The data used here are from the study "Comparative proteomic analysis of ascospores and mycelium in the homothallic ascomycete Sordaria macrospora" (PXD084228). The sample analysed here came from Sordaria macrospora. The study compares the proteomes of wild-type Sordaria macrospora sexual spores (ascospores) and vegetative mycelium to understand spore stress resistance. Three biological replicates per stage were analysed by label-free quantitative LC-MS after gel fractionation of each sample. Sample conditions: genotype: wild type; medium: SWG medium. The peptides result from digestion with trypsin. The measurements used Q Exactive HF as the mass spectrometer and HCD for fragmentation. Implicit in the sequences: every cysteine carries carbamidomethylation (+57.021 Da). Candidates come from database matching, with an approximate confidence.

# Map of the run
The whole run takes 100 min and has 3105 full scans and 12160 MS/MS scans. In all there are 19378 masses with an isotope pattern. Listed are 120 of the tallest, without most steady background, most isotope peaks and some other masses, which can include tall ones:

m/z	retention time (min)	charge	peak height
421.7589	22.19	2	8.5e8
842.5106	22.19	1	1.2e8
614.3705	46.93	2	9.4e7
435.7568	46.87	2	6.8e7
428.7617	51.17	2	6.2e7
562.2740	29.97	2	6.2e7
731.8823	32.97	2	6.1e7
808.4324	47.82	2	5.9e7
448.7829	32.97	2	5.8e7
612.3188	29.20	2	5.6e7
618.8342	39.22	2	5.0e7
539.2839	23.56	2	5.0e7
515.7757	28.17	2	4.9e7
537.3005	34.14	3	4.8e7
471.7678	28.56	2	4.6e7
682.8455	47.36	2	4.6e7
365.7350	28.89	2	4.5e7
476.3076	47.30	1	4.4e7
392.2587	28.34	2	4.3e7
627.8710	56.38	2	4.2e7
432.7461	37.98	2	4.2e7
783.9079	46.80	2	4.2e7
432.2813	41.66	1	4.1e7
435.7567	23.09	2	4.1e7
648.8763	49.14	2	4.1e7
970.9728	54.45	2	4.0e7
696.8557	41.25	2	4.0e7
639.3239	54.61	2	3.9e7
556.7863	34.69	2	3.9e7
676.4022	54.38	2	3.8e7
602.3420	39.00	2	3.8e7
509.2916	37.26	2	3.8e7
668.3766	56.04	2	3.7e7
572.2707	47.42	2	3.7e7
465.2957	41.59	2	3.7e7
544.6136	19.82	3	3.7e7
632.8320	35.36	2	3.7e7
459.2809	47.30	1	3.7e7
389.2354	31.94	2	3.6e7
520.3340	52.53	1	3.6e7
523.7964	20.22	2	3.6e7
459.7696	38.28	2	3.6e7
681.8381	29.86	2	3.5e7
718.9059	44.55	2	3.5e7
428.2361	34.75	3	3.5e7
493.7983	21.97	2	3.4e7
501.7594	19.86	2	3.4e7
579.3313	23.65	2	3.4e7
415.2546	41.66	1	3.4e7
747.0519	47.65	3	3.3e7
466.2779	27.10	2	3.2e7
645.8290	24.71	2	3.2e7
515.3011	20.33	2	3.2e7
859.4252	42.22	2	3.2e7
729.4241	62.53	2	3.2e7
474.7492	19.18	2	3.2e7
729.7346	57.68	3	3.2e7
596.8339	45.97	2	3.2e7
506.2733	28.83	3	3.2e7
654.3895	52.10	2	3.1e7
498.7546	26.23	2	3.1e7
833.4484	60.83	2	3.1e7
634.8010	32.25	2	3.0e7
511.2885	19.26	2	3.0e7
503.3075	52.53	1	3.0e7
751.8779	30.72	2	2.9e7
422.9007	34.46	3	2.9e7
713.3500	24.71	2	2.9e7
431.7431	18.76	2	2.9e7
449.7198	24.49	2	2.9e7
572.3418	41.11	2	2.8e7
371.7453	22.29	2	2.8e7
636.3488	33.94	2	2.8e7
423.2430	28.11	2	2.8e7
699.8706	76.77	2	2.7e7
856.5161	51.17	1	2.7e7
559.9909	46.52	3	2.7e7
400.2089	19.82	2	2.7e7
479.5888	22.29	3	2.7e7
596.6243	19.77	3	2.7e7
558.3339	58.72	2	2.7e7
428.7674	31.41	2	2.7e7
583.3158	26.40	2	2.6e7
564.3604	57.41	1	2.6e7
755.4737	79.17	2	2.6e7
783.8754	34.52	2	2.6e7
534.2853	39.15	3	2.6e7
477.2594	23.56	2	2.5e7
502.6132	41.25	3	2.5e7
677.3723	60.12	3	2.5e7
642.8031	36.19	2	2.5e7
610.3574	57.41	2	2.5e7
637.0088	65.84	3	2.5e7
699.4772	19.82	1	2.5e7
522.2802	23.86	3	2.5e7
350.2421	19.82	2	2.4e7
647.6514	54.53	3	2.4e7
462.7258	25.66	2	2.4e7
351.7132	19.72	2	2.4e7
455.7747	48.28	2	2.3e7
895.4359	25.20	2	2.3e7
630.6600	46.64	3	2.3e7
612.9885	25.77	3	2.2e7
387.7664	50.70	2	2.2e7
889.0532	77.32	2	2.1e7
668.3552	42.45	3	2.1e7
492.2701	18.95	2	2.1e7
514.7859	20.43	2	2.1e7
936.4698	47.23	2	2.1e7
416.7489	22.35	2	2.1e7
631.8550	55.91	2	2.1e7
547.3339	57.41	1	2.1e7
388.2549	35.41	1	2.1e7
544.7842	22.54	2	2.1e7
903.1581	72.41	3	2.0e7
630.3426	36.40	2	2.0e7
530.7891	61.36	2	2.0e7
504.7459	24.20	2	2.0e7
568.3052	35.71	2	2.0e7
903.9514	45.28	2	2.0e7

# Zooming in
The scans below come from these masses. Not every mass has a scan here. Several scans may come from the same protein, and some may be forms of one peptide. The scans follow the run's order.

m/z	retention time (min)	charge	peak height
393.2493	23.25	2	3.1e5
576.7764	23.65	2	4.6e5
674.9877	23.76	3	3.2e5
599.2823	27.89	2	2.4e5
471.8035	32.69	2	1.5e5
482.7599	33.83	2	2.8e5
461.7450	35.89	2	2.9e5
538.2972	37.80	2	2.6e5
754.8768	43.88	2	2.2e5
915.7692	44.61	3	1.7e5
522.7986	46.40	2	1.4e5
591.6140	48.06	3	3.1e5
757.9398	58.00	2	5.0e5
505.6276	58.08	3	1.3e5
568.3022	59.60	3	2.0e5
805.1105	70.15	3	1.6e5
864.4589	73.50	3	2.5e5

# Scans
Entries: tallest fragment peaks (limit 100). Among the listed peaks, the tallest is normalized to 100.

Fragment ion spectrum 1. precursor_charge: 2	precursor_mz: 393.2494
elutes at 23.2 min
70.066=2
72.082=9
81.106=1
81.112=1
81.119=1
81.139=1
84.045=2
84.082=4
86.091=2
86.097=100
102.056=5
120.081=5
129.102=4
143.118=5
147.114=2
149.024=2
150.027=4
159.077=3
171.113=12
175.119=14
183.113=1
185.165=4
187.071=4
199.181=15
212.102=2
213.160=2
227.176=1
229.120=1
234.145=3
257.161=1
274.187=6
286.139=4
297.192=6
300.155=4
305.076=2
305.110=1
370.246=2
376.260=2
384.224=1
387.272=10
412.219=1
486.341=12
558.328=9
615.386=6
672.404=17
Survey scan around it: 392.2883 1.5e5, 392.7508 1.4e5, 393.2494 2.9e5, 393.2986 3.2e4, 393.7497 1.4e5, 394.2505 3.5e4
Possible identities:
1. LGEVLVR	99%
Interpreted peaks: 175.119 -> y1, 274.187 -> y2, 387.272 -> y3, 486.341 -> y4, 615.386 -> y5, 672.404 -> y6, 171.113 -> b2, 300.155 -> b3, 257.161 -> y2-NH3, 370.246 -> y3-NH3, 143.118 -> a2, 159.077 -> int(GE-CO), 185.165 -> int(VL-CO), 187.071 -> int(GE), 213.160 -> int(VL), 229.120 -> int(EV), 286.139 -> int(GEV), 72.082 -> imm V, 84.045 -> imm E-H2O, 86.097 -> imm L/I, 102.056 -> imm E

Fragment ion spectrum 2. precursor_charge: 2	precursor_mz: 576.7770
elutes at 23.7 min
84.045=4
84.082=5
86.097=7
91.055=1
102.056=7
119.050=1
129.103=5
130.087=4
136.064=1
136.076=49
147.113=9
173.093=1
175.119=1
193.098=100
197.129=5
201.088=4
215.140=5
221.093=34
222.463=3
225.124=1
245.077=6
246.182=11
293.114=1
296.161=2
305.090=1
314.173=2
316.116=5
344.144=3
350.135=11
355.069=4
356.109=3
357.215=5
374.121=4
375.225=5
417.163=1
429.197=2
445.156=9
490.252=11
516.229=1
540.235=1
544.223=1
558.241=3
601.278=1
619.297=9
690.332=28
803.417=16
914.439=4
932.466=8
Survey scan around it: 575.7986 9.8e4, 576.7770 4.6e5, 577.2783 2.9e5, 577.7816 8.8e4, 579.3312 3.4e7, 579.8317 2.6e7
Possible identities:
1. GYELAEDEVK	99%
Interpreted peaks: 147.113 -> y1, 246.182 -> y2, 375.225 -> y3, 490.252 -> y4, 619.297 -> y5, 690.332 -> y6, 803.417 -> y7, 932.466 -> y8, 221.093 -> b2, 350.135 -> b3, 129.103 -> y1-H2O, 130.087 -> y1-NH3, 357.215 -> y3-H2O, 601.278 -> y5-H2O, 193.098 -> a2, 173.093 -> int(AE-CO), 201.088 -> int(AE), 245.077 -> int(ED), 293.114 -> int(YE), 296.161 -> int(ELA-H2O), 314.173 -> int(ELA), 316.116 -> int(AED), 344.144 -> int(DEV), 356.109 -> int(EDE-H2O), 374.121 -> int(EDE), 429.197 -> int(LAED), 445.156 -> int(AEDE), 84.045 -> imm E-H2O, 84.082 -> imm K-NH3, 86.097 -> imm L/I, 102.056 -> imm E, 136.076 -> imm Y

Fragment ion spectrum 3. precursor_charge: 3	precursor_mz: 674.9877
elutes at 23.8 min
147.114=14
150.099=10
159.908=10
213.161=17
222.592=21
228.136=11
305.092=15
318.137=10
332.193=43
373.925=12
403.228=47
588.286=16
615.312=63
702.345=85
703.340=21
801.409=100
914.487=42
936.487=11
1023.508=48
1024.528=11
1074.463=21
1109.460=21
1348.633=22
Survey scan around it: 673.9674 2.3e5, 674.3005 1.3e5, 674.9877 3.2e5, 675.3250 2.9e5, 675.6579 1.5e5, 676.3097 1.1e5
Possible identities:
1. ENYKAEDCVIVSPDAGGAK	90%
Interpreted peaks: 147.114 -> y1, 332.193 -> y4, 403.228 -> y5, 615.312 -> y7, 702.345 -> y8, 801.409 -> y9, 914.487 -> y10, 1109.460 -> b9, 588.286 -> b5-H2O, 213.161 -> int(VI)

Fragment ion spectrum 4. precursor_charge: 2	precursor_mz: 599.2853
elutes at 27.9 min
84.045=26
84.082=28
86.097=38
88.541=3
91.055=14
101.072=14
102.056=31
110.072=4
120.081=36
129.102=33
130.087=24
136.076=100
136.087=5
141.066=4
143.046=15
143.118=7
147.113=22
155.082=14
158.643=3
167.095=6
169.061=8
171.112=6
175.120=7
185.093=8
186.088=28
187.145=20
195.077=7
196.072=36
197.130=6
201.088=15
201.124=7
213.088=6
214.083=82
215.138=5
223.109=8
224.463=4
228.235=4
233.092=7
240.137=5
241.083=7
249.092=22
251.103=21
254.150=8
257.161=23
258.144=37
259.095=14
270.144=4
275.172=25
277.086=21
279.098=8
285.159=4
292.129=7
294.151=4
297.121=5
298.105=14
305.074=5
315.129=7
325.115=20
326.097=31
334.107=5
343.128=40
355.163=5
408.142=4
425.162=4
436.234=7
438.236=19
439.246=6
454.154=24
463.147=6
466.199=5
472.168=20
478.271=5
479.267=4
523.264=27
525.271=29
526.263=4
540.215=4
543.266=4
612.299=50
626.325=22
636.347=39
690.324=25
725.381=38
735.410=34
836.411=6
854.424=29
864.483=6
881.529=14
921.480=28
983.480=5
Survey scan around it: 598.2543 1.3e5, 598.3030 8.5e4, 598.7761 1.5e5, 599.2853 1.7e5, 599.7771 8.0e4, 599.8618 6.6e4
Possible identities:
1. M(+15.99)EGEVISGFGR	99%
Interpreted peaks: 175.120 -> y1, 436.234 -> y4, 523.264 -> y5, 636.347 -> y6, 735.410 -> y7, 921.480 -> y9, 277.086 -> b2, 334.107 -> b3, 463.147 -> b4, 213.088 -> b2-CH4SO, 249.092 -> a2, 84.045 -> imm E-H2O, 86.097 -> imm L/I, 102.056 -> imm E, 120.081 -> imm F

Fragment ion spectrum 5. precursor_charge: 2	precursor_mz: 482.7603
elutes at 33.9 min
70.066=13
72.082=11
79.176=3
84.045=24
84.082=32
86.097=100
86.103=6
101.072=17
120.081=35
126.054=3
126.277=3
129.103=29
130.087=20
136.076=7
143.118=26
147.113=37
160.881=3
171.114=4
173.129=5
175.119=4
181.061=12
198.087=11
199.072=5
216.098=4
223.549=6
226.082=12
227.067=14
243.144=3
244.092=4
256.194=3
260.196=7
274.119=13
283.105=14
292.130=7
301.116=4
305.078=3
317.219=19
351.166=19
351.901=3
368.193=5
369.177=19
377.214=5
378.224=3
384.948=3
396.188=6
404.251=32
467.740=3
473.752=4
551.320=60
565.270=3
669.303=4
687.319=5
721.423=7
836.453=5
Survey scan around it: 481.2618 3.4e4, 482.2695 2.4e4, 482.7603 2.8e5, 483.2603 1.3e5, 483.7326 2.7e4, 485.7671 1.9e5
Possible identities:
1. QDGIFSGLK	99%
Interpreted peaks: 147.113 -> y1, 260.196 -> y2, 317.219 -> y3, 404.251 -> y4, 551.320 -> y5, 721.423 -> y7, 836.453 -> y8, 244.092 -> b2, 301.116 -> b3, 129.103 -> y1-H2O, 130.087 -> y1-NH3, 226.082 -> b2-H2O, 227.067 -> b2-NH3, 283.105 -> b3-H2O, 396.188 -> b4-H2O, 687.319 -> b7-H2O, 101.072 -> a1, 216.098 -> a2, 473.752 -> precursor-H2O^2, 143.118 -> int(GI-CO), 171.114 -> int(GI), 274.119 -> int(FSG-H2O), 292.130 -> int(FSG), 84.045 -> imm Q-NH3, 84.082 -> imm K-NH3, 86.097 -> imm L/I, 120.081 -> imm F

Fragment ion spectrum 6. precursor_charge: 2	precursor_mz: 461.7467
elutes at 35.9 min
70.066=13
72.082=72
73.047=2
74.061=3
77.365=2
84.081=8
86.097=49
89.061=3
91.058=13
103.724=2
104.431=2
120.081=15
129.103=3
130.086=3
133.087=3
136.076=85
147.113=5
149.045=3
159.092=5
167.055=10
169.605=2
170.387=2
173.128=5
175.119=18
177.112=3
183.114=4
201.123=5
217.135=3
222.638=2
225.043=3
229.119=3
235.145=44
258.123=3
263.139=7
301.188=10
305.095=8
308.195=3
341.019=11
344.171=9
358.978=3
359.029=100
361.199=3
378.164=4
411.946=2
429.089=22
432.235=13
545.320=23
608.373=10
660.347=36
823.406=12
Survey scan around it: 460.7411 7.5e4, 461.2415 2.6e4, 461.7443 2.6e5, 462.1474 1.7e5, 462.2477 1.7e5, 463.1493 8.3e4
Possible identities:
1. VYDLAWR	90%
Interpreted peaks: 175.119 -> y1, 361.199 -> y2, 432.235 -> y3, 545.320 -> y4, 660.347 -> y5, 823.406 -> y6, 263.139 -> b2, 378.164 -> b3, 344.171 -> y2-NH3, 235.145 -> a2, 201.123 -> int(DL-CO), 229.119 -> int(DL), 258.123 -> int(AW), 72.082 -> imm V, 86.097 -> imm L/I, 136.076 -> imm Y, 159.092 -> imm W

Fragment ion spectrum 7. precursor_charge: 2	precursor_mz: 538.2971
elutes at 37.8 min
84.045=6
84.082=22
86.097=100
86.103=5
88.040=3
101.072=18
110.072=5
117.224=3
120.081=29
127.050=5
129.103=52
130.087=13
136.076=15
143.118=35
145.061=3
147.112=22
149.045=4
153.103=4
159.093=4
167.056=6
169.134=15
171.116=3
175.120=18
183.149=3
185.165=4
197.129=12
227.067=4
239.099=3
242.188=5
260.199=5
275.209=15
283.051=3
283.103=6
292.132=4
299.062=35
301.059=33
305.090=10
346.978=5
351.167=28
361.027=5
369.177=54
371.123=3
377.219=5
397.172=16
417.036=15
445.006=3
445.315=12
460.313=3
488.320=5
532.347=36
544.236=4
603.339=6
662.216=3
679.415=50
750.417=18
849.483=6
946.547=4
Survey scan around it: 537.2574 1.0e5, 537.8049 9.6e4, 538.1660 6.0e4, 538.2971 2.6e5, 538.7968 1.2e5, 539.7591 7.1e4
Possible identities:
1. (-17.03)-QDGIFSGLKK	99%
Interpreted peaks: 147.112 -> y1, 275.209 -> y2, 445.315 -> y4, 532.347 -> y5, 679.415 -> y6, 227.067 -> b2, 397.172 -> b4, 544.236 -> b5, 129.103 -> y1-H2O, 130.087 -> y1-NH3, 946.547 -> y9-H2O, 84.045 -> a1, 369.177 -> a4, 292.132 -> int(FSG), 84.082 -> imm K-NH3, 86.097 -> imm L/I, 88.040 -> imm D, 101.072 -> imm Q, 120.081 -> imm F

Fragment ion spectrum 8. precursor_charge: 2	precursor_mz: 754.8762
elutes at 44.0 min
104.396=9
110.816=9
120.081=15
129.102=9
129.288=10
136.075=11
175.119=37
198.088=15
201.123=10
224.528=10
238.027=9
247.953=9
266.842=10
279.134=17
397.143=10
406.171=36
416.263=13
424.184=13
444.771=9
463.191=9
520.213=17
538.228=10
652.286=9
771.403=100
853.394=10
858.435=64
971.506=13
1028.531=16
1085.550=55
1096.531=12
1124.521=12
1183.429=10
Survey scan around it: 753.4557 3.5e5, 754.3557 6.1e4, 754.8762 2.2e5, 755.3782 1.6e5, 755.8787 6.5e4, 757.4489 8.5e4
Possible identities:
1. (-17.03)-QPGGTGGLSPEELQR	99%
Interpreted peaks: 175.119 -> y1, 416.263 -> y3, 771.403 -> y6, 858.435 -> y7, 971.506 -> y8, 1028.531 -> y9, 1085.550 -> y10, 424.184 -> b5, 538.228 -> b7, 406.171 -> b5-H2O, 463.191 -> b6-H2O, 520.213 -> b7-H2O, 201.123 -> int(LS)

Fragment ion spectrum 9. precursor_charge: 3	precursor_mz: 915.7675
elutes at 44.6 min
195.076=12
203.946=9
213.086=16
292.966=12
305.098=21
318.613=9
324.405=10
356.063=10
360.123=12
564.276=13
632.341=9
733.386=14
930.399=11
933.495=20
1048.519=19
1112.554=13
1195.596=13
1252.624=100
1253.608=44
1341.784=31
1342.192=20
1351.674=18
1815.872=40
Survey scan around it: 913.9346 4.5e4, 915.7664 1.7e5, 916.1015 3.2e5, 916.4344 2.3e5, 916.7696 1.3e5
Possible identities:
1. (+42.01)-STM(+15.99)GSATVHPETHVGFDSITSQIER	90%
Interpreted peaks: 632.341 -> y5, 733.386 -> y6, 933.495 -> y8, 1048.519 -> y9, 1195.596 -> y10, 1252.624 -> y11, 1351.674 -> y12, 1815.872 -> y16, 1112.554 -> y20^2, 930.399 -> b9, 213.086 -> b2-H2O, 360.123 -> b3-H2O, 564.276 -> int(PETHV)

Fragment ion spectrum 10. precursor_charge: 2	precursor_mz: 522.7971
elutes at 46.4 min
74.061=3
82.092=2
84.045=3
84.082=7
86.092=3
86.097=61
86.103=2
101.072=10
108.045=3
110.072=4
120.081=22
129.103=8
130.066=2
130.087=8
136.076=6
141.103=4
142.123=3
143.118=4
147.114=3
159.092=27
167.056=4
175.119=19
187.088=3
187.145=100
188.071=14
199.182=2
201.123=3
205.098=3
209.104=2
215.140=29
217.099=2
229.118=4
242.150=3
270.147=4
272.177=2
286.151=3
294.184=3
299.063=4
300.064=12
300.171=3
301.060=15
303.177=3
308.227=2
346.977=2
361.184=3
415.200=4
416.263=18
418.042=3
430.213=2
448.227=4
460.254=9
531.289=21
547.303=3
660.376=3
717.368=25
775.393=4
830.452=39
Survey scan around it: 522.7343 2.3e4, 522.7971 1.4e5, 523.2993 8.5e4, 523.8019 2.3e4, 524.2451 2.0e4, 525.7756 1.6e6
Possible identities:
1. TILWDLQR	99%
Interpreted peaks: 175.119 -> y1, 303.177 -> y2, 416.263 -> y3, 531.289 -> y4, 717.368 -> y5, 830.452 -> y6, 215.140 -> b2, 286.151 -> y2-NH3, 74.061 -> a1, 187.145 -> a2, 201.123 -> int(DL-CO), 229.118 -> int(DL), 242.150 -> int(LQ), 272.177 -> int(LW-CO), 300.171 -> int(LW), 415.200 -> int(LWD), 84.045 -> imm Q-NH3, 86.097 -> imm L/I, 101.072 -> imm Q, 159.092 -> imm W

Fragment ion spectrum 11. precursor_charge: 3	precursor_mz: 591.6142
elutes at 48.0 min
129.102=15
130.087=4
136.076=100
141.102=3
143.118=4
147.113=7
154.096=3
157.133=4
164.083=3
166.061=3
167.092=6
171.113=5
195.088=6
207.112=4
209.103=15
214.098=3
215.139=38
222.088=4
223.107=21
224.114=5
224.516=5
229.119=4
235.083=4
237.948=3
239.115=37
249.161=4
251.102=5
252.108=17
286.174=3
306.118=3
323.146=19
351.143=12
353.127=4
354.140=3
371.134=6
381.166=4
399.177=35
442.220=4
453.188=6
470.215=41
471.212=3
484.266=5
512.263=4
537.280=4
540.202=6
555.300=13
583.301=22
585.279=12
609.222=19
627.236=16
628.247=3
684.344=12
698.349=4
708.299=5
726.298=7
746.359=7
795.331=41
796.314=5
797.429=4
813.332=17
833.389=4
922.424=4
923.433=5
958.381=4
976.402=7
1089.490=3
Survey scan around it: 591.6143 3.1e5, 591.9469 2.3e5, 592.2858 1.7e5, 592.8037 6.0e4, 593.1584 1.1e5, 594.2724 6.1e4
Possible identities:
1. THN(+0.98)GESVSYLFNHAPV	98%
Interpreted peaks: 215.139 -> y2, 286.174 -> y3, 537.280 -> y5, 684.344 -> y6, 797.429 -> y7, 239.115 -> b2, 354.140 -> b3, 540.202 -> b5, 627.236 -> b6, 726.298 -> b7, 813.332 -> b8, 976.402 -> b9, 1089.490 -> b10, 609.222 -> b6-H2O, 708.299 -> b7-H2O, 795.331 -> b8-H2O, 796.314 -> b8-NH3, 958.381 -> b9-H2O, 209.103 -> int(HA), 223.107 -> int(SY-CO), 224.114 -> int(NH-CO), 251.102 -> int(SY), 252.108 -> int(NH), 323.146 -> int(NHA), 399.177 -> int(FNH), 470.215 -> int(FNHA), 512.263 -> int(LFNH), 136.076 -> imm Y

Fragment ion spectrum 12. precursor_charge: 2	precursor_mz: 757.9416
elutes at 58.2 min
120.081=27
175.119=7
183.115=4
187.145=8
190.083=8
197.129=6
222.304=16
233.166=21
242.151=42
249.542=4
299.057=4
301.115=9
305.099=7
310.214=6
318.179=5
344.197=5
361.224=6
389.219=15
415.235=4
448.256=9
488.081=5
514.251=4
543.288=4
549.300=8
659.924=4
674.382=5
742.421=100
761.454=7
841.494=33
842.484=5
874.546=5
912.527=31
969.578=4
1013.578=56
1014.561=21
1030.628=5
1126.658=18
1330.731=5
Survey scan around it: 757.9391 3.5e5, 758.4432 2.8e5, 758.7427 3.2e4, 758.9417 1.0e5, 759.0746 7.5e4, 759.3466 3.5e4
Possible identities:
1. AGIFITAVPLSAQAR	99%
Interpreted peaks: 175.119 -> y1, 742.421 -> y7, 841.494 -> y8, 912.527 -> y9, 1013.578 -> y10, 1126.658 -> y11, 242.151 -> b3, 389.219 -> b4, 674.382 -> b7, 448.256 -> y9-NH3^2, 361.224 -> a4, 197.129 -> int(VP), 310.214 -> int(VPL), 318.179 -> int(GIF), 120.081 -> imm F

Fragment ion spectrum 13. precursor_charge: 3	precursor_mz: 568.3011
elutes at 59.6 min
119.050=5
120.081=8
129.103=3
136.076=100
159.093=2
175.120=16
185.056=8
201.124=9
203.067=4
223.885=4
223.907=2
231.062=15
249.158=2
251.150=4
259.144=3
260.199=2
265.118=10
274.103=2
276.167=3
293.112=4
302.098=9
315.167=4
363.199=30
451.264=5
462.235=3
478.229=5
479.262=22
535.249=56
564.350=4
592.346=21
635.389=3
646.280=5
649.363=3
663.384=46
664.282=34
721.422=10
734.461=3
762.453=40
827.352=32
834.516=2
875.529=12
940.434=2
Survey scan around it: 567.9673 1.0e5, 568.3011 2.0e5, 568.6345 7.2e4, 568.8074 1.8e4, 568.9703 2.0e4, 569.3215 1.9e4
Possible identities:
1. DILHLAVIYEGDSTR with an M+1 precursor	99%
Interpreted peaks: 175.120 -> y1, 276.167 -> y2, 363.199 -> y3, 478.229 -> y4, 535.249 -> y5, 664.282 -> y6, 827.352 -> y7, 940.434 -> y8, 479.262 -> b4, 592.346 -> b5, 663.384 -> b6, 762.453 -> b7, 875.529 -> b8, 259.144 -> y2-NH3, 646.280 -> y6-H2O, 201.124 -> a2, 451.264 -> a4, 564.350 -> a5, 635.389 -> a6, 734.461 -> a7, 185.056 -> int(DS-H2O), 203.067 -> int(DS), 251.150 -> int(LH), 265.118 -> int(YE-CO), 293.112 -> int(YE), 302.098 -> int(EGD), 136.076 -> imm Y

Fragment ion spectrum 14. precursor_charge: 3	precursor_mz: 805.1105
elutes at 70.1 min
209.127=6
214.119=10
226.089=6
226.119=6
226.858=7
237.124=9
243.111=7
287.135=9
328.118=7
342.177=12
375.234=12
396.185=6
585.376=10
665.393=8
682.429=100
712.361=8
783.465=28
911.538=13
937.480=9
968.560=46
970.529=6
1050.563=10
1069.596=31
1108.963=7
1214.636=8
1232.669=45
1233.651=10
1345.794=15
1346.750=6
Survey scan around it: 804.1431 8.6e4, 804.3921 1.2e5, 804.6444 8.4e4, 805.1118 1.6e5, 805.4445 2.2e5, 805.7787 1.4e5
Possible identities:
1. VNQAGELAATLIYTGQTPPLVTR	99%
Interpreted peaks: 375.234 -> y3, 585.376 -> y5, 682.429 -> y6, 783.465 -> y7, 911.538 -> y8, 968.560 -> y9, 1069.596 -> y10, 1232.669 -> y11, 214.119 -> b2, 342.177 -> b3, 712.361 -> b7, 665.393 -> y6-NH3, 1214.636 -> y11-H2O, 396.185 -> b4-NH3, 937.480 -> b10-H2O, 1050.563 -> b11-H2O, 243.111 -> int(NQ), 287.135 -> int(TGQ)

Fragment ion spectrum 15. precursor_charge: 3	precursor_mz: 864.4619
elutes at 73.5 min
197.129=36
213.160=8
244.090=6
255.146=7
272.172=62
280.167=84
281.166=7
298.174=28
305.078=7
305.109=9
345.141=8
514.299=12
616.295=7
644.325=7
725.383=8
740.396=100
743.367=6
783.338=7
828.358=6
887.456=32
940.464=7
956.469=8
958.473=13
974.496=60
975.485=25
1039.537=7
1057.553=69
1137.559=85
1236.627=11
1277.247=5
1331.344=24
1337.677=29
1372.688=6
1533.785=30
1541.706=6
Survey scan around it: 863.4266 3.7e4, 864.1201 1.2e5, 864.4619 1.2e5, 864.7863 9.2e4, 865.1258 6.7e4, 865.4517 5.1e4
Possible identities:
1. VLTQDSVTNVPVTVYSFPELEPR with an M+1 precursor	99%
Interpreted peaks: 272.172 -> y2, 514.299 -> y4, 740.396 -> y6, 887.456 -> y7, 974.496 -> y8, 1137.559 -> y9, 1236.627 -> y10, 1337.677 -> y11, 1533.785 -> y13, 213.160 -> b2, 644.325 -> b6, 1057.553 -> b10, 255.146 -> y2-NH3, 725.383 -> b7-H2O, 1039.537 -> b10-H2O, 197.129 -> int(VP), 280.167 -> int(PVT-H2O), 298.174 -> int(PVT), 345.141 -> int(TQD)

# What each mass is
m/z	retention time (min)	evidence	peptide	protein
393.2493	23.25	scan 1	LGEVLVR	Large ribosomal subunit protein uL4m (A0A8S9A1H0)
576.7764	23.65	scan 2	GYELAEDEVK	DNA-directed RNA polymerases I, II, and III subunit RPABC1 (A0A8S9A461)
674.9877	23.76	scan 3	ENYKAEDCVIVSPDAGGAK	ribose-phosphate diphosphokinase (A0A8S8ZZX8)
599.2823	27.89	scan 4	M(+15.99)EGEVISGFGR	Riboflavin kinase (A0A8S8ZJ28)
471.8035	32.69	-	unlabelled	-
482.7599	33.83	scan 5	QDGIFSGLK	Uncharacterized protein (A0A8S8ZLJ8)
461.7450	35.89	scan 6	VYDLAWR	Large ribosomal subunit protein uL4m (A0A8S9A1H0)
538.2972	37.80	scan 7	(-17.03)-QDGIFSGLKK	Uncharacterized protein (A0A8S8ZLJ8)
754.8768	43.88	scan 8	(-17.03)-QPGGTGGLSPEELQR	Coupling of ubiquitin conjugation to ER degradation protein 1 (A0A8S8ZJG1)
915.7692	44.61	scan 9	(+42.01)-STM(+15.99)GSATVHPETHVGFDSITSQIER	Septin-type G domain-containing protein (A0A8S8ZL70)
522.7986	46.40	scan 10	TILWDLQR	Coupling of ubiquitin conjugation to ER degradation protein 1 (A0A8S8ZJG1)
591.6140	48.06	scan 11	THN(+0.98)GESVSYLFNHAPV	ribose-phosphate diphosphokinase (A0A8S8ZZX8)
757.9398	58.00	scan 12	AGIFITAVPLSAQAR	DNA-directed RNA polymerases I, II, and III subunit RPABC1 (A0A8S9A461)
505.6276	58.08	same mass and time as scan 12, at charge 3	AGIFITAVPLSAQAR	DNA-directed RNA polymerases I, II, and III subunit RPABC1 (A0A8S9A461)
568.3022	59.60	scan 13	DILHLAVIYEGDSTR with an M+1 precursor	Large ribosomal subunit protein uL4m (A0A8S9A1H0)
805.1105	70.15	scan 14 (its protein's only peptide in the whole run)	VNQAGELAATLIYTGQTPPLVTR	COQ7 (rests on one peptide)
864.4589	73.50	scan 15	VLTQDSVTNVPVTVYSFPELEPR with an M+1 precursor	Large ribosomal subunit protein uL4m (A0A8S9A1H0)

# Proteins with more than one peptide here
- Scans 1, 6, 13 and 15: 4 peptides of Large ribosomal subunit protein uL4m (SMACR_07045, A0A8S9A1H0). These scans cover residues 80-102, 119-133, 193-199 and 339-345 of its 349 residues.
- Scans 2 and 12: 2 peptides of DNA-directed RNA polymerases I, II, and III subunit RPABC1 (SMACR_01684, A0A8S9A461). These scans cover residues 32-41 and 125-139 of its 234 residues.
- Scans 3 and 11: 2 peptides of ribose-phosphate diphosphokinase (SMACR_00772, A0A8S8ZZX8). These scans cover residues 162-180 and 307-322 of its 322 residues.
- Scans 5 and 7: 2 peptides of Uncharacterized protein (SMACR_03826, A0A8S8ZLJ8). These scans cover residues 174-183 of its 297 residues.
- Scans 8 and 10: 2 peptides of Coupling of ubiquitin conjugation to ER degradation protein 1 (SMACR_00879, A0A8S8ZJG1). These scans cover residues 37-51 and 75-82 of its 213 residues.